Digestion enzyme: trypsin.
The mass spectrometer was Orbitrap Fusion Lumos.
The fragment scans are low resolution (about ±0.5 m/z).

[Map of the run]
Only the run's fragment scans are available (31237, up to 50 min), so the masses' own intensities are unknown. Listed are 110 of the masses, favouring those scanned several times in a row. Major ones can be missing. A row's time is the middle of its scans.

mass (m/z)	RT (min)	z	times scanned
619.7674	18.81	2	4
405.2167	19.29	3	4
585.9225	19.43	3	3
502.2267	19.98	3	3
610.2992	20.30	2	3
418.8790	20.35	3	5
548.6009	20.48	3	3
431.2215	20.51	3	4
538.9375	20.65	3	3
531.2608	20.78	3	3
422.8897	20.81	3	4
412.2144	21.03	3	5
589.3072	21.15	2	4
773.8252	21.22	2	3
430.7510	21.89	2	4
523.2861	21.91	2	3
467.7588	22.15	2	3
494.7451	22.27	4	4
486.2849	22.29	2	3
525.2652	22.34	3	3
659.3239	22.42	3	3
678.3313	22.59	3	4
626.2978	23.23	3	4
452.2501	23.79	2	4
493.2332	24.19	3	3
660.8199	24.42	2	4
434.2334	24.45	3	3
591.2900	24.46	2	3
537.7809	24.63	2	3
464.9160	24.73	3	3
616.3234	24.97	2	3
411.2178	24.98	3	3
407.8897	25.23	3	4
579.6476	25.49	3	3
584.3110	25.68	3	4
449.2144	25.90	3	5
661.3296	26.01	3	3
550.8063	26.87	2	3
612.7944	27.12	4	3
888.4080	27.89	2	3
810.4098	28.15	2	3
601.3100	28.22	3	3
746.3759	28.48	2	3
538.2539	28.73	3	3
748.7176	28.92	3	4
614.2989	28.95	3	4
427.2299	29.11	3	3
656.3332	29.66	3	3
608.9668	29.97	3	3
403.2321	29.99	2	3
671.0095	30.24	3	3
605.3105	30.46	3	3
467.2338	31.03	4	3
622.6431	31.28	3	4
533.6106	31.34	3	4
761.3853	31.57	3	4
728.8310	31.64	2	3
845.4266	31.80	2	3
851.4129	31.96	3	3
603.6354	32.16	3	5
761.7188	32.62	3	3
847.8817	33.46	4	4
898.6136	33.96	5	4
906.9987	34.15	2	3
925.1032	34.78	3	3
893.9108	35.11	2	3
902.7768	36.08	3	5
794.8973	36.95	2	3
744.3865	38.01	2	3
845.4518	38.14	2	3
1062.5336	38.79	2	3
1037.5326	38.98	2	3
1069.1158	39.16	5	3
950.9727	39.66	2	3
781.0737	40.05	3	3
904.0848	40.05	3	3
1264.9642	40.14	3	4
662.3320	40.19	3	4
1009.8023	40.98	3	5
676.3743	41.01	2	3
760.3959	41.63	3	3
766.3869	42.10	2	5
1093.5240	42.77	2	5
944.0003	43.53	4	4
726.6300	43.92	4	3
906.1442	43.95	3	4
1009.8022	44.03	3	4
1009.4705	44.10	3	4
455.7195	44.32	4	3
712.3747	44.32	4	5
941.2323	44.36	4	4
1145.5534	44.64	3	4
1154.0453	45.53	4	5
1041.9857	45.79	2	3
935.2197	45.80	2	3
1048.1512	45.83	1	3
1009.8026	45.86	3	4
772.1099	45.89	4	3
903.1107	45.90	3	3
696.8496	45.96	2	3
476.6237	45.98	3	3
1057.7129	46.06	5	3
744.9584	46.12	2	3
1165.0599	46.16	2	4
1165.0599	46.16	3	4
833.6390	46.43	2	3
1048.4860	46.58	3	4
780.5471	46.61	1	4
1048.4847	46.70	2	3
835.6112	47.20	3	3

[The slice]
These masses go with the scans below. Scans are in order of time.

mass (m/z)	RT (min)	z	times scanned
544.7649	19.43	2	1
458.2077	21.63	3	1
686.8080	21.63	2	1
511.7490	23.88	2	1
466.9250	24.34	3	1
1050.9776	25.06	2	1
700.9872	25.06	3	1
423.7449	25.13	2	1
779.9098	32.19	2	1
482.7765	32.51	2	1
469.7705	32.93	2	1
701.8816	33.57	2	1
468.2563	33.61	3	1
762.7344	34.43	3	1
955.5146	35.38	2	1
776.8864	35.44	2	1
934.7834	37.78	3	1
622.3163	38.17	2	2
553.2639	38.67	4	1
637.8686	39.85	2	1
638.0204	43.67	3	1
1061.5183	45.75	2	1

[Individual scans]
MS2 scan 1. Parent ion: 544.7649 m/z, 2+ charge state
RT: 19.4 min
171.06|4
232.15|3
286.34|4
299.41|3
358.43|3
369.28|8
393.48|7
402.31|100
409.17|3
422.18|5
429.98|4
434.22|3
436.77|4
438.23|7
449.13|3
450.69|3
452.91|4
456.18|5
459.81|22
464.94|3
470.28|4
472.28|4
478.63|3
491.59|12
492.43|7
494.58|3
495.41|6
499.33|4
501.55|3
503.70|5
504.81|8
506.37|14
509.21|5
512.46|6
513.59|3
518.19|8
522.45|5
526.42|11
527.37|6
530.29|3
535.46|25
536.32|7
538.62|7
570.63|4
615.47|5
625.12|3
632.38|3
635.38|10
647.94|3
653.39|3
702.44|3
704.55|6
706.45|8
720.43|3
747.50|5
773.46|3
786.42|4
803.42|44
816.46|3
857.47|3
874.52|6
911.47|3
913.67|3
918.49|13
Peak assignments:
232.15: y2 +GR
369.28: y3 +H
506.37: y4 +H
635.38: y5 +E
706.45: y6 +A
803.42: y7 +P
402.31: y7^2
918.49: y8 +D
459.81: y8^2
286.34: b3 +GLD
720.43: b7
857.47: b8 +H
786.42: y7-NH3
702.44: b7-H2O
Top hit: GLDPAEHHGR
Chance of being right: 99%
Competing matches: none

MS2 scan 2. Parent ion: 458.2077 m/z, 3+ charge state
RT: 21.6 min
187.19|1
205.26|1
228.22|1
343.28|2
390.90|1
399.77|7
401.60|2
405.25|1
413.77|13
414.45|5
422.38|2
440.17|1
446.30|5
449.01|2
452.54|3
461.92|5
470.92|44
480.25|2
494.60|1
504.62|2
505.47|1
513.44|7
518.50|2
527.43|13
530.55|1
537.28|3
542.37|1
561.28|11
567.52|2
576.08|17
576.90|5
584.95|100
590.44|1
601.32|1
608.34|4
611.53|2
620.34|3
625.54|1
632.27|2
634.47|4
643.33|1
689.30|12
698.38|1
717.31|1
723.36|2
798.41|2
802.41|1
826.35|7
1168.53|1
Peak assignments:
446.30: b4
561.28: b5 +D
632.27: b6 +A
689.30: b7 +G
826.35: b8 +H
413.77: b8^2
470.92: b9^2 +N
527.43: b10^2 +I
1168.53: b11 +D
584.95: b11^2
634.47: b12^2 +V
461.92: b9-H2O^2
576.08: b11-H2O^2 or b11-NH3^2
452.54: precursor-H2O^3
Top hit: RSSDDAGHNIDVS
Chance of being right: 99%
Competing matches: none

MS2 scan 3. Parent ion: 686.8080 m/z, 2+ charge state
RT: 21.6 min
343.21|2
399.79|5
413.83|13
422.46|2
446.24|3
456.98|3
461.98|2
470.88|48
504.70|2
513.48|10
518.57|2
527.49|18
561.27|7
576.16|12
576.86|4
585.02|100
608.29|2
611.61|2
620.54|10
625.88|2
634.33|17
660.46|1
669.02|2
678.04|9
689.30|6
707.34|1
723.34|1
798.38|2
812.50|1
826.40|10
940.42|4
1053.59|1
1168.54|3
Same neutral mass as scan 2, at another charge and at about the same time. Recurring here: scan 2's b7, b8, b8^2, b9^2, b10^2, b11, b11^2 and b12^2.
Peak assignments:
446.24: b4
561.27: b5 +D
689.30: b7 +AG
826.40: b8 +H
413.83: b8^2
940.42: b9 +N
470.88: b9^2
1053.59: b10 +I
527.49: b10^2
1168.54: b11 +D
585.02: b11^2
634.33: b12^2 +V
723.34: y7-H2O
678.04: precursor-H2O^2
Top hit: RSSDDAGHNIDVS
Chance of being right: 99%
Competing matches: none

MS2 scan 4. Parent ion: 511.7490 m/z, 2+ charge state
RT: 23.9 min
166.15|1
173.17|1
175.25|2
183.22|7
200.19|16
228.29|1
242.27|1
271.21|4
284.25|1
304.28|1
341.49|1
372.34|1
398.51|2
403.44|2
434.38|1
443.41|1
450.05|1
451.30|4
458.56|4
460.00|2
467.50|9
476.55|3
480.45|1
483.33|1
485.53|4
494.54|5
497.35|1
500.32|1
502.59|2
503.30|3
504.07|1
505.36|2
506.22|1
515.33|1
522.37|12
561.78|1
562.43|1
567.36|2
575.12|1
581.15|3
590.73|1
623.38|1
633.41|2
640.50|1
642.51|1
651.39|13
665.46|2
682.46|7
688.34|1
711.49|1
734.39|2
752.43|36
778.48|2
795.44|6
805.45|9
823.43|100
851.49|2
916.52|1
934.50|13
Peak assignments:
175.25: y1 +R
451.30: y3 +FE
522.37: y4 +A
651.39: y5 +E
752.43: y6 +T
823.43: y7 +A
476.55: y8^2 +Q
200.19: b2 +AQ
271.21: b3 +A
633.41: y5-H2O
805.45: y7-H2O
934.50: y8-NH3
467.50: y8-H2O^2
183.22: b2-NH3
Top hit: AQATEAFER
Chance of being right: 99%
Competing matches: none

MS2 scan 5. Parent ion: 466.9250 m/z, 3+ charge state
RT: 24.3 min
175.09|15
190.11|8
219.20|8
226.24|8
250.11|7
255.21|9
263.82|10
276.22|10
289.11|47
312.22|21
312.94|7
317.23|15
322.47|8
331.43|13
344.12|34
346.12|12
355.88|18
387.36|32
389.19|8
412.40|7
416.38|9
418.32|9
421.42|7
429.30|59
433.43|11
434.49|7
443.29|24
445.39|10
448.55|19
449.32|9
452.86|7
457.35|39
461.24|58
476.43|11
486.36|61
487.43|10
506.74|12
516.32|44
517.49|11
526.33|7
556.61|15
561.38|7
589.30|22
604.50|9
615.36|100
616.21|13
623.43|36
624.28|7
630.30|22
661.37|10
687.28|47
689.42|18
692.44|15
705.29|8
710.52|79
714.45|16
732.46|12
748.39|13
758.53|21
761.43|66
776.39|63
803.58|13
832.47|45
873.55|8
Peak assignments:
175.09: y1 +R
387.36: y3 +VL
486.36: y4 +V
623.43: y5 +H
710.52: y6 +S
355.88: y6^2
873.55: y7 +Y
429.30: b4
526.33: b5 +P
263.82: b5^2
689.42: b6 +Y
776.39: b7 +S
457.35: b8^2 +H
506.74: b9^2 +V
556.61: b10^2 +V
412.40: b4-NH3
461.24: precursor-H2O^3
487.43: y4 iso1
624.28: y5 iso1
Top hit: TRGNPYSHVVLR
Chance of being right: 99%
Competing matches: none

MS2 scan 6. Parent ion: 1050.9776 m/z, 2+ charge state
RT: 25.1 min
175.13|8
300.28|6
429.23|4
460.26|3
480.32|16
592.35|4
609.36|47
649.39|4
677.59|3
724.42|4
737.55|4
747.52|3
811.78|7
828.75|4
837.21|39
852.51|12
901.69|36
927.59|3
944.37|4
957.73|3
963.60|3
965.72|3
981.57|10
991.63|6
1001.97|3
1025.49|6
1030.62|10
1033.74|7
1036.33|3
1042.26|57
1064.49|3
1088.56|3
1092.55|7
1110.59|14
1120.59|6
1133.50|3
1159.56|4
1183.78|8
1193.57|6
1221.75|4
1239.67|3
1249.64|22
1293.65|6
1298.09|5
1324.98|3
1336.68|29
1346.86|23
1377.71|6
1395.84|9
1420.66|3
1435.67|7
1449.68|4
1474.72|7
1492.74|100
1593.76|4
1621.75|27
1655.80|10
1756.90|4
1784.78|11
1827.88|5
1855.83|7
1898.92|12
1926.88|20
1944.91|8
Peak assignments:
175.13: y1 +R
480.32: y4 +YAA
609.36: y5 +E
724.42: y6 +D
852.51: y7 +Q
981.57: y8 +E
1110.59: y9 +E
677.59: y11^2 +SR
837.21: y14^2 +YGV
901.69: y15^2 +E
429.23: b4
649.39: b6 +YG
991.63: b9 +VSR
1120.59: b10 +E
1249.64: b11 +E
1377.71: b12 +Q
1492.74: b13 +D
1621.75: b14 +E
1784.78: b15 +Y
1855.83: b16 +A
1926.88: b17 +A
1336.68: y11-NH3
1435.67: y12-NH3
1655.80: y14-NH3
1474.72: b13-H2O
1593.76: a14
1756.90: a15
1827.88: a16
1898.92: a17
1042.26: precursor-H2O^2
Top hit: VAEEYGVSREEQDEYAAR
Chance of being right: 99%
Competing matches: none

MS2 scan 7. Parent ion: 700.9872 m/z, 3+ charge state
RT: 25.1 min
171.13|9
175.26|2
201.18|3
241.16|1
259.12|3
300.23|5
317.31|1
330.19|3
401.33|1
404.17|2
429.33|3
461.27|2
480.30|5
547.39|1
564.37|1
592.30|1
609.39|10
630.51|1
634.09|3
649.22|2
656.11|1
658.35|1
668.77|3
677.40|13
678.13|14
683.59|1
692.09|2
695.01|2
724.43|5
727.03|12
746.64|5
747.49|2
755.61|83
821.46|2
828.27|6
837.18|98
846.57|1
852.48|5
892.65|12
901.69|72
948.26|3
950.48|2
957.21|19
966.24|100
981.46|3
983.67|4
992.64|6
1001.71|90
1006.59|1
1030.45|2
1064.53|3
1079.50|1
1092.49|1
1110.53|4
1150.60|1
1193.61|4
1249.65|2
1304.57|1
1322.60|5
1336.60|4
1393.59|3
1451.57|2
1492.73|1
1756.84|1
Same neutral mass as scan 6, in a different charge state and at about the same time. Recurring here: scan 6's y5, y6, y7, y8, y9, y11^2, y14^2 and y15^2.
Peak assignments:
480.30: y4
609.39: y5 +E
724.43: y6 +D
852.48: y7 +Q
981.46: y8 +E
1110.53: y9 +E
634.09: y10^2 +R
677.40: y11^2 +S
727.03: y12^2 +V
755.61: y13^2 +G
837.18: y14^2 +Y
901.69: y15^2 +E
966.24: y16^2 +E
1001.71: y17^2 +A
171.13: b2 +VA
300.23: b3 +E
429.33: b4 +E
1249.65: b11
1492.73: b13 +QD
1336.60: y11-NH3
892.65: y15-H2O^2
957.21: y16-H2O^2
992.64: y17-H2O^2
Top hit: VAEEYGVSREEQDEYAAR
Chance of being right: 99%
Competing matches: none

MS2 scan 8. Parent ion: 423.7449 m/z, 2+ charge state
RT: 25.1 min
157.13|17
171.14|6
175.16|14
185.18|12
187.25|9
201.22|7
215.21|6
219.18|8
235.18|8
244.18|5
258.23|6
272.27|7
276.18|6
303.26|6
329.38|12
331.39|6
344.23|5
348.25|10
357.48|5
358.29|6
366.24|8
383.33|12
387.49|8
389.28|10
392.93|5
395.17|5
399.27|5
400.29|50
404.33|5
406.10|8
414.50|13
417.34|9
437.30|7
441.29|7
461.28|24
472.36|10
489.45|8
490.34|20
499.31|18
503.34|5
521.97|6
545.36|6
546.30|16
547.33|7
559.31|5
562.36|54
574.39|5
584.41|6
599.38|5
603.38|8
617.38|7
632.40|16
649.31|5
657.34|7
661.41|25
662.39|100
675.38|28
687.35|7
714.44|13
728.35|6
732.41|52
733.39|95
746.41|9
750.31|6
Peak assignments:
175.16: y1 +R
303.26: y2 +Q
400.29: y3 +P
499.31: y4 +V
662.39: y5 +Y
733.39: y6 +A
185.18: b2 +IA
348.25: b3 +Y
383.33: y3-NH3
157.13: a2 or y1-H2O
Top hit: IAYVPQR
Chance of being right: 99%
Competing matches: none

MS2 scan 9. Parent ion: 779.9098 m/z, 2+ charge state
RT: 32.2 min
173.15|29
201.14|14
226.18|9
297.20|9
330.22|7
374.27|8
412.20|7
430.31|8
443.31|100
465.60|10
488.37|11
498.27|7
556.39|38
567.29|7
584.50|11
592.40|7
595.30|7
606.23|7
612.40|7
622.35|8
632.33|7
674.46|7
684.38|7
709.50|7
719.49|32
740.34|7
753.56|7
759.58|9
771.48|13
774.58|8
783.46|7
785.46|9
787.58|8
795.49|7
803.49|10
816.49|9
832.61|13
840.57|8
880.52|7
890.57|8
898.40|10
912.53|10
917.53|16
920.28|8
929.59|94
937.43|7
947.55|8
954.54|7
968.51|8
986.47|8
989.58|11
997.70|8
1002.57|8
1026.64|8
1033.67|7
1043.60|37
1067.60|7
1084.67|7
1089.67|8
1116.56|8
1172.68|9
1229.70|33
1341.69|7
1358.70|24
Peak assignments:
443.31: y4
556.39: y5 +L
719.49: y6 +Y
832.61: y7 +L
929.59: y8 +P
465.60: y8^2
1043.60: y9 +N
1172.68: y10 +E
1229.70: y11 +G
1358.70: y12 +E
201.14: b2 +SI
330.22: b3 +E
840.57: b8
1116.56: b10 +YL
912.53: y8-NH3
1026.64: y9-NH3
498.27: b5-H2O
612.40: b6-H2O
709.50: b7-H2O
986.47: b9-NH3
173.15: a2
488.37: a5
Top hit: SIEGENPLYLPQAK
Chance of being right: 99%
Competing matches: none

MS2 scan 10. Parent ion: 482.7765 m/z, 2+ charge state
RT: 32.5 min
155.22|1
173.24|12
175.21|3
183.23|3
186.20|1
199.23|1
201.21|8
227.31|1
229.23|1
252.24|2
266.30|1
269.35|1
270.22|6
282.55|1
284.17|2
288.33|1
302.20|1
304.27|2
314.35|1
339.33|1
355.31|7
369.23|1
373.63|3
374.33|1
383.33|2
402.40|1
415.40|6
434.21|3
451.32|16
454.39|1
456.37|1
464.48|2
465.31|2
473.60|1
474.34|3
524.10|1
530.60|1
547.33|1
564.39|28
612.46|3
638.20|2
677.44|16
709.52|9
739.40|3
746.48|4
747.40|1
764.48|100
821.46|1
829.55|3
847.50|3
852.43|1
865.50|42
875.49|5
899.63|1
Peak assignments:
175.21: y1 +R
304.27: y2 +E
451.32: y3 +F
564.39: y4 +L
677.44: y5 +L
764.48: y6 +S
865.50: y7 +T
201.21: b2 +VT
434.21: y3-NH3
746.48: y6-H2O
847.50: y7-H2O
183.23: b2-H2O
270.22: b3-H2O
383.33: b4-H2O
173.24: a2
747.40: y6-H2O iso1
Top hit: VTSLLFER
Chance of being right: 99%
Competing matches: none

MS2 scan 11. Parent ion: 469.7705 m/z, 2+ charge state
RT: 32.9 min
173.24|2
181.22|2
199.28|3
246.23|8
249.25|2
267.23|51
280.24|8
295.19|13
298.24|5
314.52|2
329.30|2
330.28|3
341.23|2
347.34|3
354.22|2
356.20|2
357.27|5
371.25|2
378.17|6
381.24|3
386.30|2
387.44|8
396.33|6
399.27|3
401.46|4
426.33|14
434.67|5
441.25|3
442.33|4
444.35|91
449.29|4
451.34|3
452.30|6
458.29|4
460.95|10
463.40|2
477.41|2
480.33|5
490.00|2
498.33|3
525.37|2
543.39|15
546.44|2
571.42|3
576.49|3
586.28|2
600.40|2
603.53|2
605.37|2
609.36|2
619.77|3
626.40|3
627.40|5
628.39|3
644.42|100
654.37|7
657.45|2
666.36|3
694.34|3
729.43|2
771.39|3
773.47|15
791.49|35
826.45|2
Peak assignments:
246.23: y2 +VK
347.34: y3 +T
444.35: y4 +P
543.39: y5 +V
644.42: y6 +T
791.49: y7 +F
295.19: b2 +FF
329.30: y3-H2O
330.28: y3-NH3
426.33: y4-H2O
525.37: y5-H2O
626.40: y6-H2O
627.40: y6-NH3
773.47: y7-H2O
387.44: y7-H2O^2
378.17: b3-H2O
267.23: a2
460.95: precursor-H2O^2
Top hit: FFTVPTVK
Chance of being right: 99%
Competing matches: none

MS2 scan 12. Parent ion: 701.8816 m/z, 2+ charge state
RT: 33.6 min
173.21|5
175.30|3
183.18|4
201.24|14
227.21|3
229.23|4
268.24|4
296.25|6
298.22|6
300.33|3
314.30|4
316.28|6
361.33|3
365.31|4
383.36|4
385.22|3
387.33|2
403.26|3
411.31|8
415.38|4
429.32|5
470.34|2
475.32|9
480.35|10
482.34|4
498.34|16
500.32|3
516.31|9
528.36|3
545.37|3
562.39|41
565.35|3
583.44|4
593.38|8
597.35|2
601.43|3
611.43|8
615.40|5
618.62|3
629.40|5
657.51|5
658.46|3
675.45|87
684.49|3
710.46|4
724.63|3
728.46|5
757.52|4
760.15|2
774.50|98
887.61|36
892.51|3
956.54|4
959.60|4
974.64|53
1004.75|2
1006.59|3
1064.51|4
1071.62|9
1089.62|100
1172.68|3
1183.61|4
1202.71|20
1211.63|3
Peak assignments:
175.30: y1 +R
361.33: y3 +SV
475.32: y4 +N
562.39: y5 +S
675.45: y6 +L
774.50: y7 +V
887.61: y8 +L
974.64: y9 +S
1089.62: y10 +D
1202.71: y11 +I
201.24: b2 +EA
314.30: b3 +I
429.32: b4 +D
516.31: b5 +S
629.40: b6 +L
728.46: b7 +V
657.51: y6-H2O
757.52: y7-NH3
956.54: y9-H2O
1071.62: y10-H2O
183.18: b2-H2O
296.25: b3-H2O
411.31: b4-H2O
498.34: b5-H2O
611.43: b6-H2O
710.46: b7-H2O
1211.63: b12-NH3
173.21: a2
601.43: a6
Top hit: EAIDSLVLSNSVR
Chance of being right: 99%
Competing matches: none

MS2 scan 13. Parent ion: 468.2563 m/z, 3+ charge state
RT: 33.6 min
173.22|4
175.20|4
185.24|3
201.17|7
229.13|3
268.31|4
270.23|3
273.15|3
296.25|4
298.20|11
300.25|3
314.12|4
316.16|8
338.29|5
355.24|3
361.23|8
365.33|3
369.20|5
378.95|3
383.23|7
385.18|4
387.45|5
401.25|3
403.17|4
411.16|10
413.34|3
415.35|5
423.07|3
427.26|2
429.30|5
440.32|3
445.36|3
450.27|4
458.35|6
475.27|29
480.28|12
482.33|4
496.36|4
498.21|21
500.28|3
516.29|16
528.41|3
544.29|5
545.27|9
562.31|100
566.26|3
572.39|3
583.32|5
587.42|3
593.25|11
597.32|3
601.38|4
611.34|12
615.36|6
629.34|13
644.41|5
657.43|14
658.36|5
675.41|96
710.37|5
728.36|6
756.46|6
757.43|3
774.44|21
Same neutral mass as scan 12, in a different charge state and at about the same time. The peaks in common include that scan's b6, b7, y1, y3, y4, y5, y6 and y7.
Peak assignments:
175.20: y1 +R
361.23: y3 +SV
475.27: y4 +N
562.31: y5 +S
675.41: y6 +L
338.29: y6^2
774.44: y7 +V
201.17: b2 +EA
314.12: b3 +I
429.30: b4 +D
516.29: b5 +S
629.34: b6 +L
728.36: b7 +V
544.29: y5-H2O
657.43: y6-H2O
411.16: b4-H2O
498.21: b5-H2O
611.34: b6-H2O
545.27: y10^2 or y5-NH3
Top hit: EAIDSLVLSNSVR
Chance of being right: 99%
Competing matches: none

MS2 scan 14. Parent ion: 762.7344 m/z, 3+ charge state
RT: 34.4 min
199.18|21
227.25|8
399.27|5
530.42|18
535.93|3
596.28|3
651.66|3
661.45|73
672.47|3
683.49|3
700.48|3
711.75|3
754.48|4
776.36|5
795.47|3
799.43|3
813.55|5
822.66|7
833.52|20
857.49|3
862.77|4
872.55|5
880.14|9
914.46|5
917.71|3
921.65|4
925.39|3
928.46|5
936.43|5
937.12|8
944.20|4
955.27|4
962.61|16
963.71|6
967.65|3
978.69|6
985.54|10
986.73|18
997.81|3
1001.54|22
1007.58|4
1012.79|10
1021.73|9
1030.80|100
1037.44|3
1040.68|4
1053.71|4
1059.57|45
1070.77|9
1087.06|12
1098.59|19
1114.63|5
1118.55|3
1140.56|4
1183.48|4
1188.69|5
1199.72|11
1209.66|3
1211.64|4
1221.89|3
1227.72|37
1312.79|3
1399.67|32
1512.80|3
Peak assignments:
661.45: y5
776.36: y6 +D
833.52: y7 +G
962.61: y8 +E
1059.57: y9 +P
530.42: y9^2
1188.69: y10 +E
822.66: y14^2
880.14: y15^2 +D
936.43: y16^2 +L
1030.80: y18^2 +ST
1087.06: y19^2 +L
227.25: b2 +LL
799.43: b7
985.54: b9 +EG
1098.59: b10 +I
1227.72: b11 +E
1021.73: y18-H2O^2
967.65: b9-H2O
1209.66: b11-H2O
199.18: a2
1199.72: a11
963.71: y8 iso1
Top hit: LLSTLDREGIEPEGDPYLLR
Chance of being right: 99%
Competing matches: none

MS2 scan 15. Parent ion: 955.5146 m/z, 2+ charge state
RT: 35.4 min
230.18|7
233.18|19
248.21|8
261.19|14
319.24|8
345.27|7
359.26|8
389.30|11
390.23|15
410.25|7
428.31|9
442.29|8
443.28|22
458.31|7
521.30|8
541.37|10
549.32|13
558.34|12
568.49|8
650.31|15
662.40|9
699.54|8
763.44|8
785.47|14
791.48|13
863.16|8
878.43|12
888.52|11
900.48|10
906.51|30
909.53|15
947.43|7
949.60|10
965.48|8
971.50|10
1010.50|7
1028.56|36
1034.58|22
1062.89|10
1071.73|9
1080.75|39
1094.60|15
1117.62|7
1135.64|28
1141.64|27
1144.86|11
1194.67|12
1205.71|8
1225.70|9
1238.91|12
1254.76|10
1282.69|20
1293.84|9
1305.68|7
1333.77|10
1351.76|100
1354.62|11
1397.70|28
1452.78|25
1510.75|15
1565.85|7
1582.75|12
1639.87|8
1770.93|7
Peak assignments:
443.28: y5
558.34: y6 +D
785.47: y8 +NL
900.48: y9 +D
971.50: y10 +A
1028.56: y11 +G
1141.64: y12 +L
1254.76: y13 +I
1351.76: y14 +P
1452.78: y15 +T
1565.85: y16 +L
345.27: b4
458.31: b5 +L
1333.77: y14-H2O
541.37: b6-H2O
Top hit: VSSALTPILGADNLDGPAAK
Chance of being right: 99%
Competing matches: none

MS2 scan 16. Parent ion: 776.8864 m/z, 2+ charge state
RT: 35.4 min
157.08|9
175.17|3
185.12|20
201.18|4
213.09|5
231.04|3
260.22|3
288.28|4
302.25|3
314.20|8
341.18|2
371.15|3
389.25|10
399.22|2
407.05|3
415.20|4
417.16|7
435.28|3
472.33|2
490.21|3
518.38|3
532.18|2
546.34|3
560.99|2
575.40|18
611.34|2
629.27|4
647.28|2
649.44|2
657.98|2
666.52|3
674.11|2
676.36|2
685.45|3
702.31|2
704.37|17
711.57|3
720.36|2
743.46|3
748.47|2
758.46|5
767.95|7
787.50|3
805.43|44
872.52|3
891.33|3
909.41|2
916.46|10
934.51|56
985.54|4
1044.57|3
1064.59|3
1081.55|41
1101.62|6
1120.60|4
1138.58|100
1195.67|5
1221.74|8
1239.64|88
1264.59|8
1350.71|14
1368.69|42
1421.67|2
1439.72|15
Peak assignments:
175.17: y1 +R
288.28: y2 +L
389.25: y3 +T
575.40: y4 +W
704.37: y5 +E
805.43: y6 +T
934.51: y7 +E
1081.55: y8 +F
1138.58: y9 +G
1239.64: y10 +T
1368.69: y11 +E
1439.72: y12 +A
185.12: b2 +LA
314.20: b3 +E
415.20: b4 +T
472.33: b5 +G
748.47: b7 +FE
787.50: y6-H2O
916.46: y7-H2O
1064.59: y8-NH3
1120.60: y9-H2O
1221.74: y10-H2O
1421.67: y12-H2O
157.08: a2 or y1-H2O
1350.71: y11-H2O or a12
767.95: precursor-H2O^2
Top hit: LAETGFETEWTLR
Chance of being right: 99%
Competing matches: none

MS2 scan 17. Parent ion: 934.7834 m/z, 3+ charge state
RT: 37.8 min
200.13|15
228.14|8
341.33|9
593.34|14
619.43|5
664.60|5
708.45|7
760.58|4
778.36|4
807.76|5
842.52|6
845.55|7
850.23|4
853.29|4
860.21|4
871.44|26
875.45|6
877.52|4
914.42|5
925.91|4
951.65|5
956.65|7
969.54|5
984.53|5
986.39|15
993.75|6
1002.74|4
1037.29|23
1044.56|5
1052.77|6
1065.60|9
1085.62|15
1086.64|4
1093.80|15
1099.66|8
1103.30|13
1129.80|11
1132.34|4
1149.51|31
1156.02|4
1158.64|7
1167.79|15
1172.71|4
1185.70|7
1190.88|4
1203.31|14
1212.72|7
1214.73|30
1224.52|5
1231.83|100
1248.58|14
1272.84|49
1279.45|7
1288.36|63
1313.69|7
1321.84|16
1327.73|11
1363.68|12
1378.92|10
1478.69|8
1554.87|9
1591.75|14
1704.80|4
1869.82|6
Peak assignments:
593.34: y5
708.45: y6 +D
871.44: y7 +Y
986.39: y8 +D
1149.51: y9 +Y
1248.58: y10 +V
1363.68: y11 +D
1478.69: y12 +D
1591.75: y13 +L
1052.77: y17^2
1103.30: y18^2 +T
1203.31: y20^2 +AE
1231.83: y21^2 +G
1288.36: y22^2 +L
228.14: b2 +NL
341.33: b3 +L
1554.87: b14
1158.64: y19-H2O^2
1065.60: b10-H2O
200.13: a2
1167.79: y19^2 or b21-H2O^2
Top hit: NLLGAETVREQLDDVYDYDAAFER
Chance of being right: 90%
Competing matches: none

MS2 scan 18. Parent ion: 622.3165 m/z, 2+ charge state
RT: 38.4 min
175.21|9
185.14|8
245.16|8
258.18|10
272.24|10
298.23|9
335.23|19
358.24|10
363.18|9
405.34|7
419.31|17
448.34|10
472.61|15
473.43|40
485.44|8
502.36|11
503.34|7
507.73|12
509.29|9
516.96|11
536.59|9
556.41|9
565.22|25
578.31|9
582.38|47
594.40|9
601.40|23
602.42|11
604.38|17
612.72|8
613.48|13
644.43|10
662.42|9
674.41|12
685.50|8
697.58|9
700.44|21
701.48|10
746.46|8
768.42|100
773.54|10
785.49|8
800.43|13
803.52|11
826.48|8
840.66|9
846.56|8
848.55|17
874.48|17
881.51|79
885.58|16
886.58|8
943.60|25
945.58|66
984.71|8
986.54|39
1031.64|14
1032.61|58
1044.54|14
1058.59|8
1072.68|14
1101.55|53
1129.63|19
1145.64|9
Peak assignments:
175.21: y1 +R
272.24: y2 +P
419.31: y3 +F
582.38: y4 +Y
768.42: y5 +W
881.51: y6 +L
1044.54: y7 +Y
1101.55: y8 +G
363.18: b4
662.42: b6 +LW
644.43: b6-H2O
335.23: a4
613.48: precursor-H2O^2
Top hit: AAGYLWYFPR
Chance of being right: 99%
Competing matches: none

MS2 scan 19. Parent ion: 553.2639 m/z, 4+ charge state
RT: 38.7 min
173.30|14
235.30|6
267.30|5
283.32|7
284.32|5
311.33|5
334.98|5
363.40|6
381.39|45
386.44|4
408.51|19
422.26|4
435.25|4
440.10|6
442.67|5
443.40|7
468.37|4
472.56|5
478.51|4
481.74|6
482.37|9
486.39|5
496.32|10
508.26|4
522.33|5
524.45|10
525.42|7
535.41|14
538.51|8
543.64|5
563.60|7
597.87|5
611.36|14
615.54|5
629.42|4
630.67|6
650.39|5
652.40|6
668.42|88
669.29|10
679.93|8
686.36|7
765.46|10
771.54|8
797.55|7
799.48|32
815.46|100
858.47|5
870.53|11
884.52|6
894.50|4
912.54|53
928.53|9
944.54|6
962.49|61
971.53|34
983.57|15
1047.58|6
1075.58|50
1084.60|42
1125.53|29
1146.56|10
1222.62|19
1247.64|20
Peak assignments:
381.39: y3 +PHK
496.32: y4 +D
611.36: y5 +D
668.42: y6 +G
815.46: y7 +F
408.51: y7^2
962.49: y8 +F
481.74: y8^2
1125.53: y9 +Y
173.30: b2 +TA
858.47: b8
971.53: b9 +L
486.39: b9^2
1084.60: b10 +I
1247.64: b11 +Y
771.54: b13^2 +FF
267.30: y2-NH3
650.39: y6-H2O
944.54: y8-H2O
669.29: y6 iso1
Top hit: TAFGTHWGLIYFFGDDPHK picked at isotope +1
Chance of being right: 90%
Competing matches: none

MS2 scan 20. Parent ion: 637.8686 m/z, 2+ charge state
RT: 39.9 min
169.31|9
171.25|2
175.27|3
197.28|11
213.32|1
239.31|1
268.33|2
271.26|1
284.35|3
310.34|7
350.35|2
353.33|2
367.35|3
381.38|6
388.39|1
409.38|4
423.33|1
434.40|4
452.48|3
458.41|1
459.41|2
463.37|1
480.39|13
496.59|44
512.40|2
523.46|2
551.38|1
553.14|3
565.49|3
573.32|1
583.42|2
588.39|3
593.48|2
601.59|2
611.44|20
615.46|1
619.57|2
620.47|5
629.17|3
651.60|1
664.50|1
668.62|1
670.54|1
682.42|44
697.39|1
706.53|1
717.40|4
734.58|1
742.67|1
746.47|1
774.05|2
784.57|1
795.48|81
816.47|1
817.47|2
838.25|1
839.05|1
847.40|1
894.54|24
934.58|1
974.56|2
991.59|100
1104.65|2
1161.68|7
Peak assignments:
175.27: y1 +R
409.38: y3 +YA
611.44: y5 +MA
682.42: y6 +A
795.48: y7 +L
894.54: y8 +V
991.59: y9 +P
496.59: y9^2
553.14: y10^2 +L
1161.68: y11 +G
171.25: b2 +LG
284.35: b3 +L
381.38: b4 +P
593.48: b6 +VL
974.56: y9-NH3
353.33: a4
452.48: a5
565.49: a6
480.39: b5 or y4
629.17: precursor-H2O^2
Top hit: LGLPVLAMAYAR
Chance of being right: 99%
Competing matches: none

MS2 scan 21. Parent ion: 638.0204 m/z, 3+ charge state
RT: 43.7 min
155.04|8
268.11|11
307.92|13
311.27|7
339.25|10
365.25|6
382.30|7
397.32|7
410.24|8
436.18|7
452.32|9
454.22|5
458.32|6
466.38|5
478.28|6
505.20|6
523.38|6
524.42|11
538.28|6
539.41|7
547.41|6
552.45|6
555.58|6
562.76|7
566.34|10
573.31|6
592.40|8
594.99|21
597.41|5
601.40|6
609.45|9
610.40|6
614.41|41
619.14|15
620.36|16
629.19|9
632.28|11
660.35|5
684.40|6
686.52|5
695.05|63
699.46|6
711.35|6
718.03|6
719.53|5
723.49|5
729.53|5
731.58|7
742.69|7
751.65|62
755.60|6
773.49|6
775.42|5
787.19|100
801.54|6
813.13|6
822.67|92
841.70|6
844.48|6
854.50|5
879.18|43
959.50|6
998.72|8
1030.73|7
Peak assignments:
614.41: y5
307.92: y5^2
436.18: y8^2 +AAD
566.34: y10^2 +FL
594.99: y11^2 +G
695.05: y13^2 +LS
751.65: y14^2 +L
787.19: y15^2 +A
822.67: y16^2 +A
879.18: y17^2 +L
155.04: b2 +GP
268.11: b3 +L
339.25: b4 +A
410.24: b5 +A
523.38: b6 +L
723.49: b8 +LS
711.35: y6-H2O
Top hit: GPLAALLSGFLAADPERGR picked at isotope +1
Chance of being right: 99%
Competing matches: none

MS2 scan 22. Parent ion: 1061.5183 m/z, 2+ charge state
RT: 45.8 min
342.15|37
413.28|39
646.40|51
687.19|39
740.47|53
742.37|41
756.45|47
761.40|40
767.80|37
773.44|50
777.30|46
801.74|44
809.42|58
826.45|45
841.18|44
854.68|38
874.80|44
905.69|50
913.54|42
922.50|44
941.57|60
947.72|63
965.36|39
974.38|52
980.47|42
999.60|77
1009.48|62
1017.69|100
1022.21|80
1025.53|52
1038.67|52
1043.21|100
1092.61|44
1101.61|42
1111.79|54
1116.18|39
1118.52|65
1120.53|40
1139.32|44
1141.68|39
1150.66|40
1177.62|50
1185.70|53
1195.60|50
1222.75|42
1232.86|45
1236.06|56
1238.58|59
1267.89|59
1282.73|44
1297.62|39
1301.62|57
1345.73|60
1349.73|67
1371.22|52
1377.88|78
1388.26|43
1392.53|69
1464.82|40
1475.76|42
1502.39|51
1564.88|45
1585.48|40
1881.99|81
Peak assignments: no ion series assigned
Top hit: not identified

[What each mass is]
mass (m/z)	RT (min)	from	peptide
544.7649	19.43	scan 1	GLDPAEHHGR
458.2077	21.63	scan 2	RSSDDAGHNIDVS
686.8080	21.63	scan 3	RSSDDAGHNIDVS
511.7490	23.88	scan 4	AQATEAFER
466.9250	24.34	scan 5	TRGNPYSHVVLR
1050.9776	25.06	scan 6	VAEEYGVSREEQDEYAAR
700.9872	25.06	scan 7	VAEEYGVSREEQDEYAAR
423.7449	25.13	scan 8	IAYVPQR
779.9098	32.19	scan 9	SIEGENPLYLPQAK
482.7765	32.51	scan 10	VTSLLFER
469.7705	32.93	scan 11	FFTVPTVK
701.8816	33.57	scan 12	EAIDSLVLSNSVR
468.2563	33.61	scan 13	EAIDSLVLSNSVR
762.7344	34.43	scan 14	LLSTLDREGIEPEGDPYLLR
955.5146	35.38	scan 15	VSSALTPILGADNLDGPAAK
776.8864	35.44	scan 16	LAETGFETEWTLR
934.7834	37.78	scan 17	NLLGAETVREQLDDVYDYDAAFER
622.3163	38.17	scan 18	AAGYLWYFPR
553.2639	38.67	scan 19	TAFGTHWGLIYFFGDDPHK picked at isotope +1
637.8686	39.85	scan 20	LGLPVLAMAYAR
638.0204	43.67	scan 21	GPLAALLSGFLAADPERGR picked at isotope +1
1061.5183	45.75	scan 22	unknown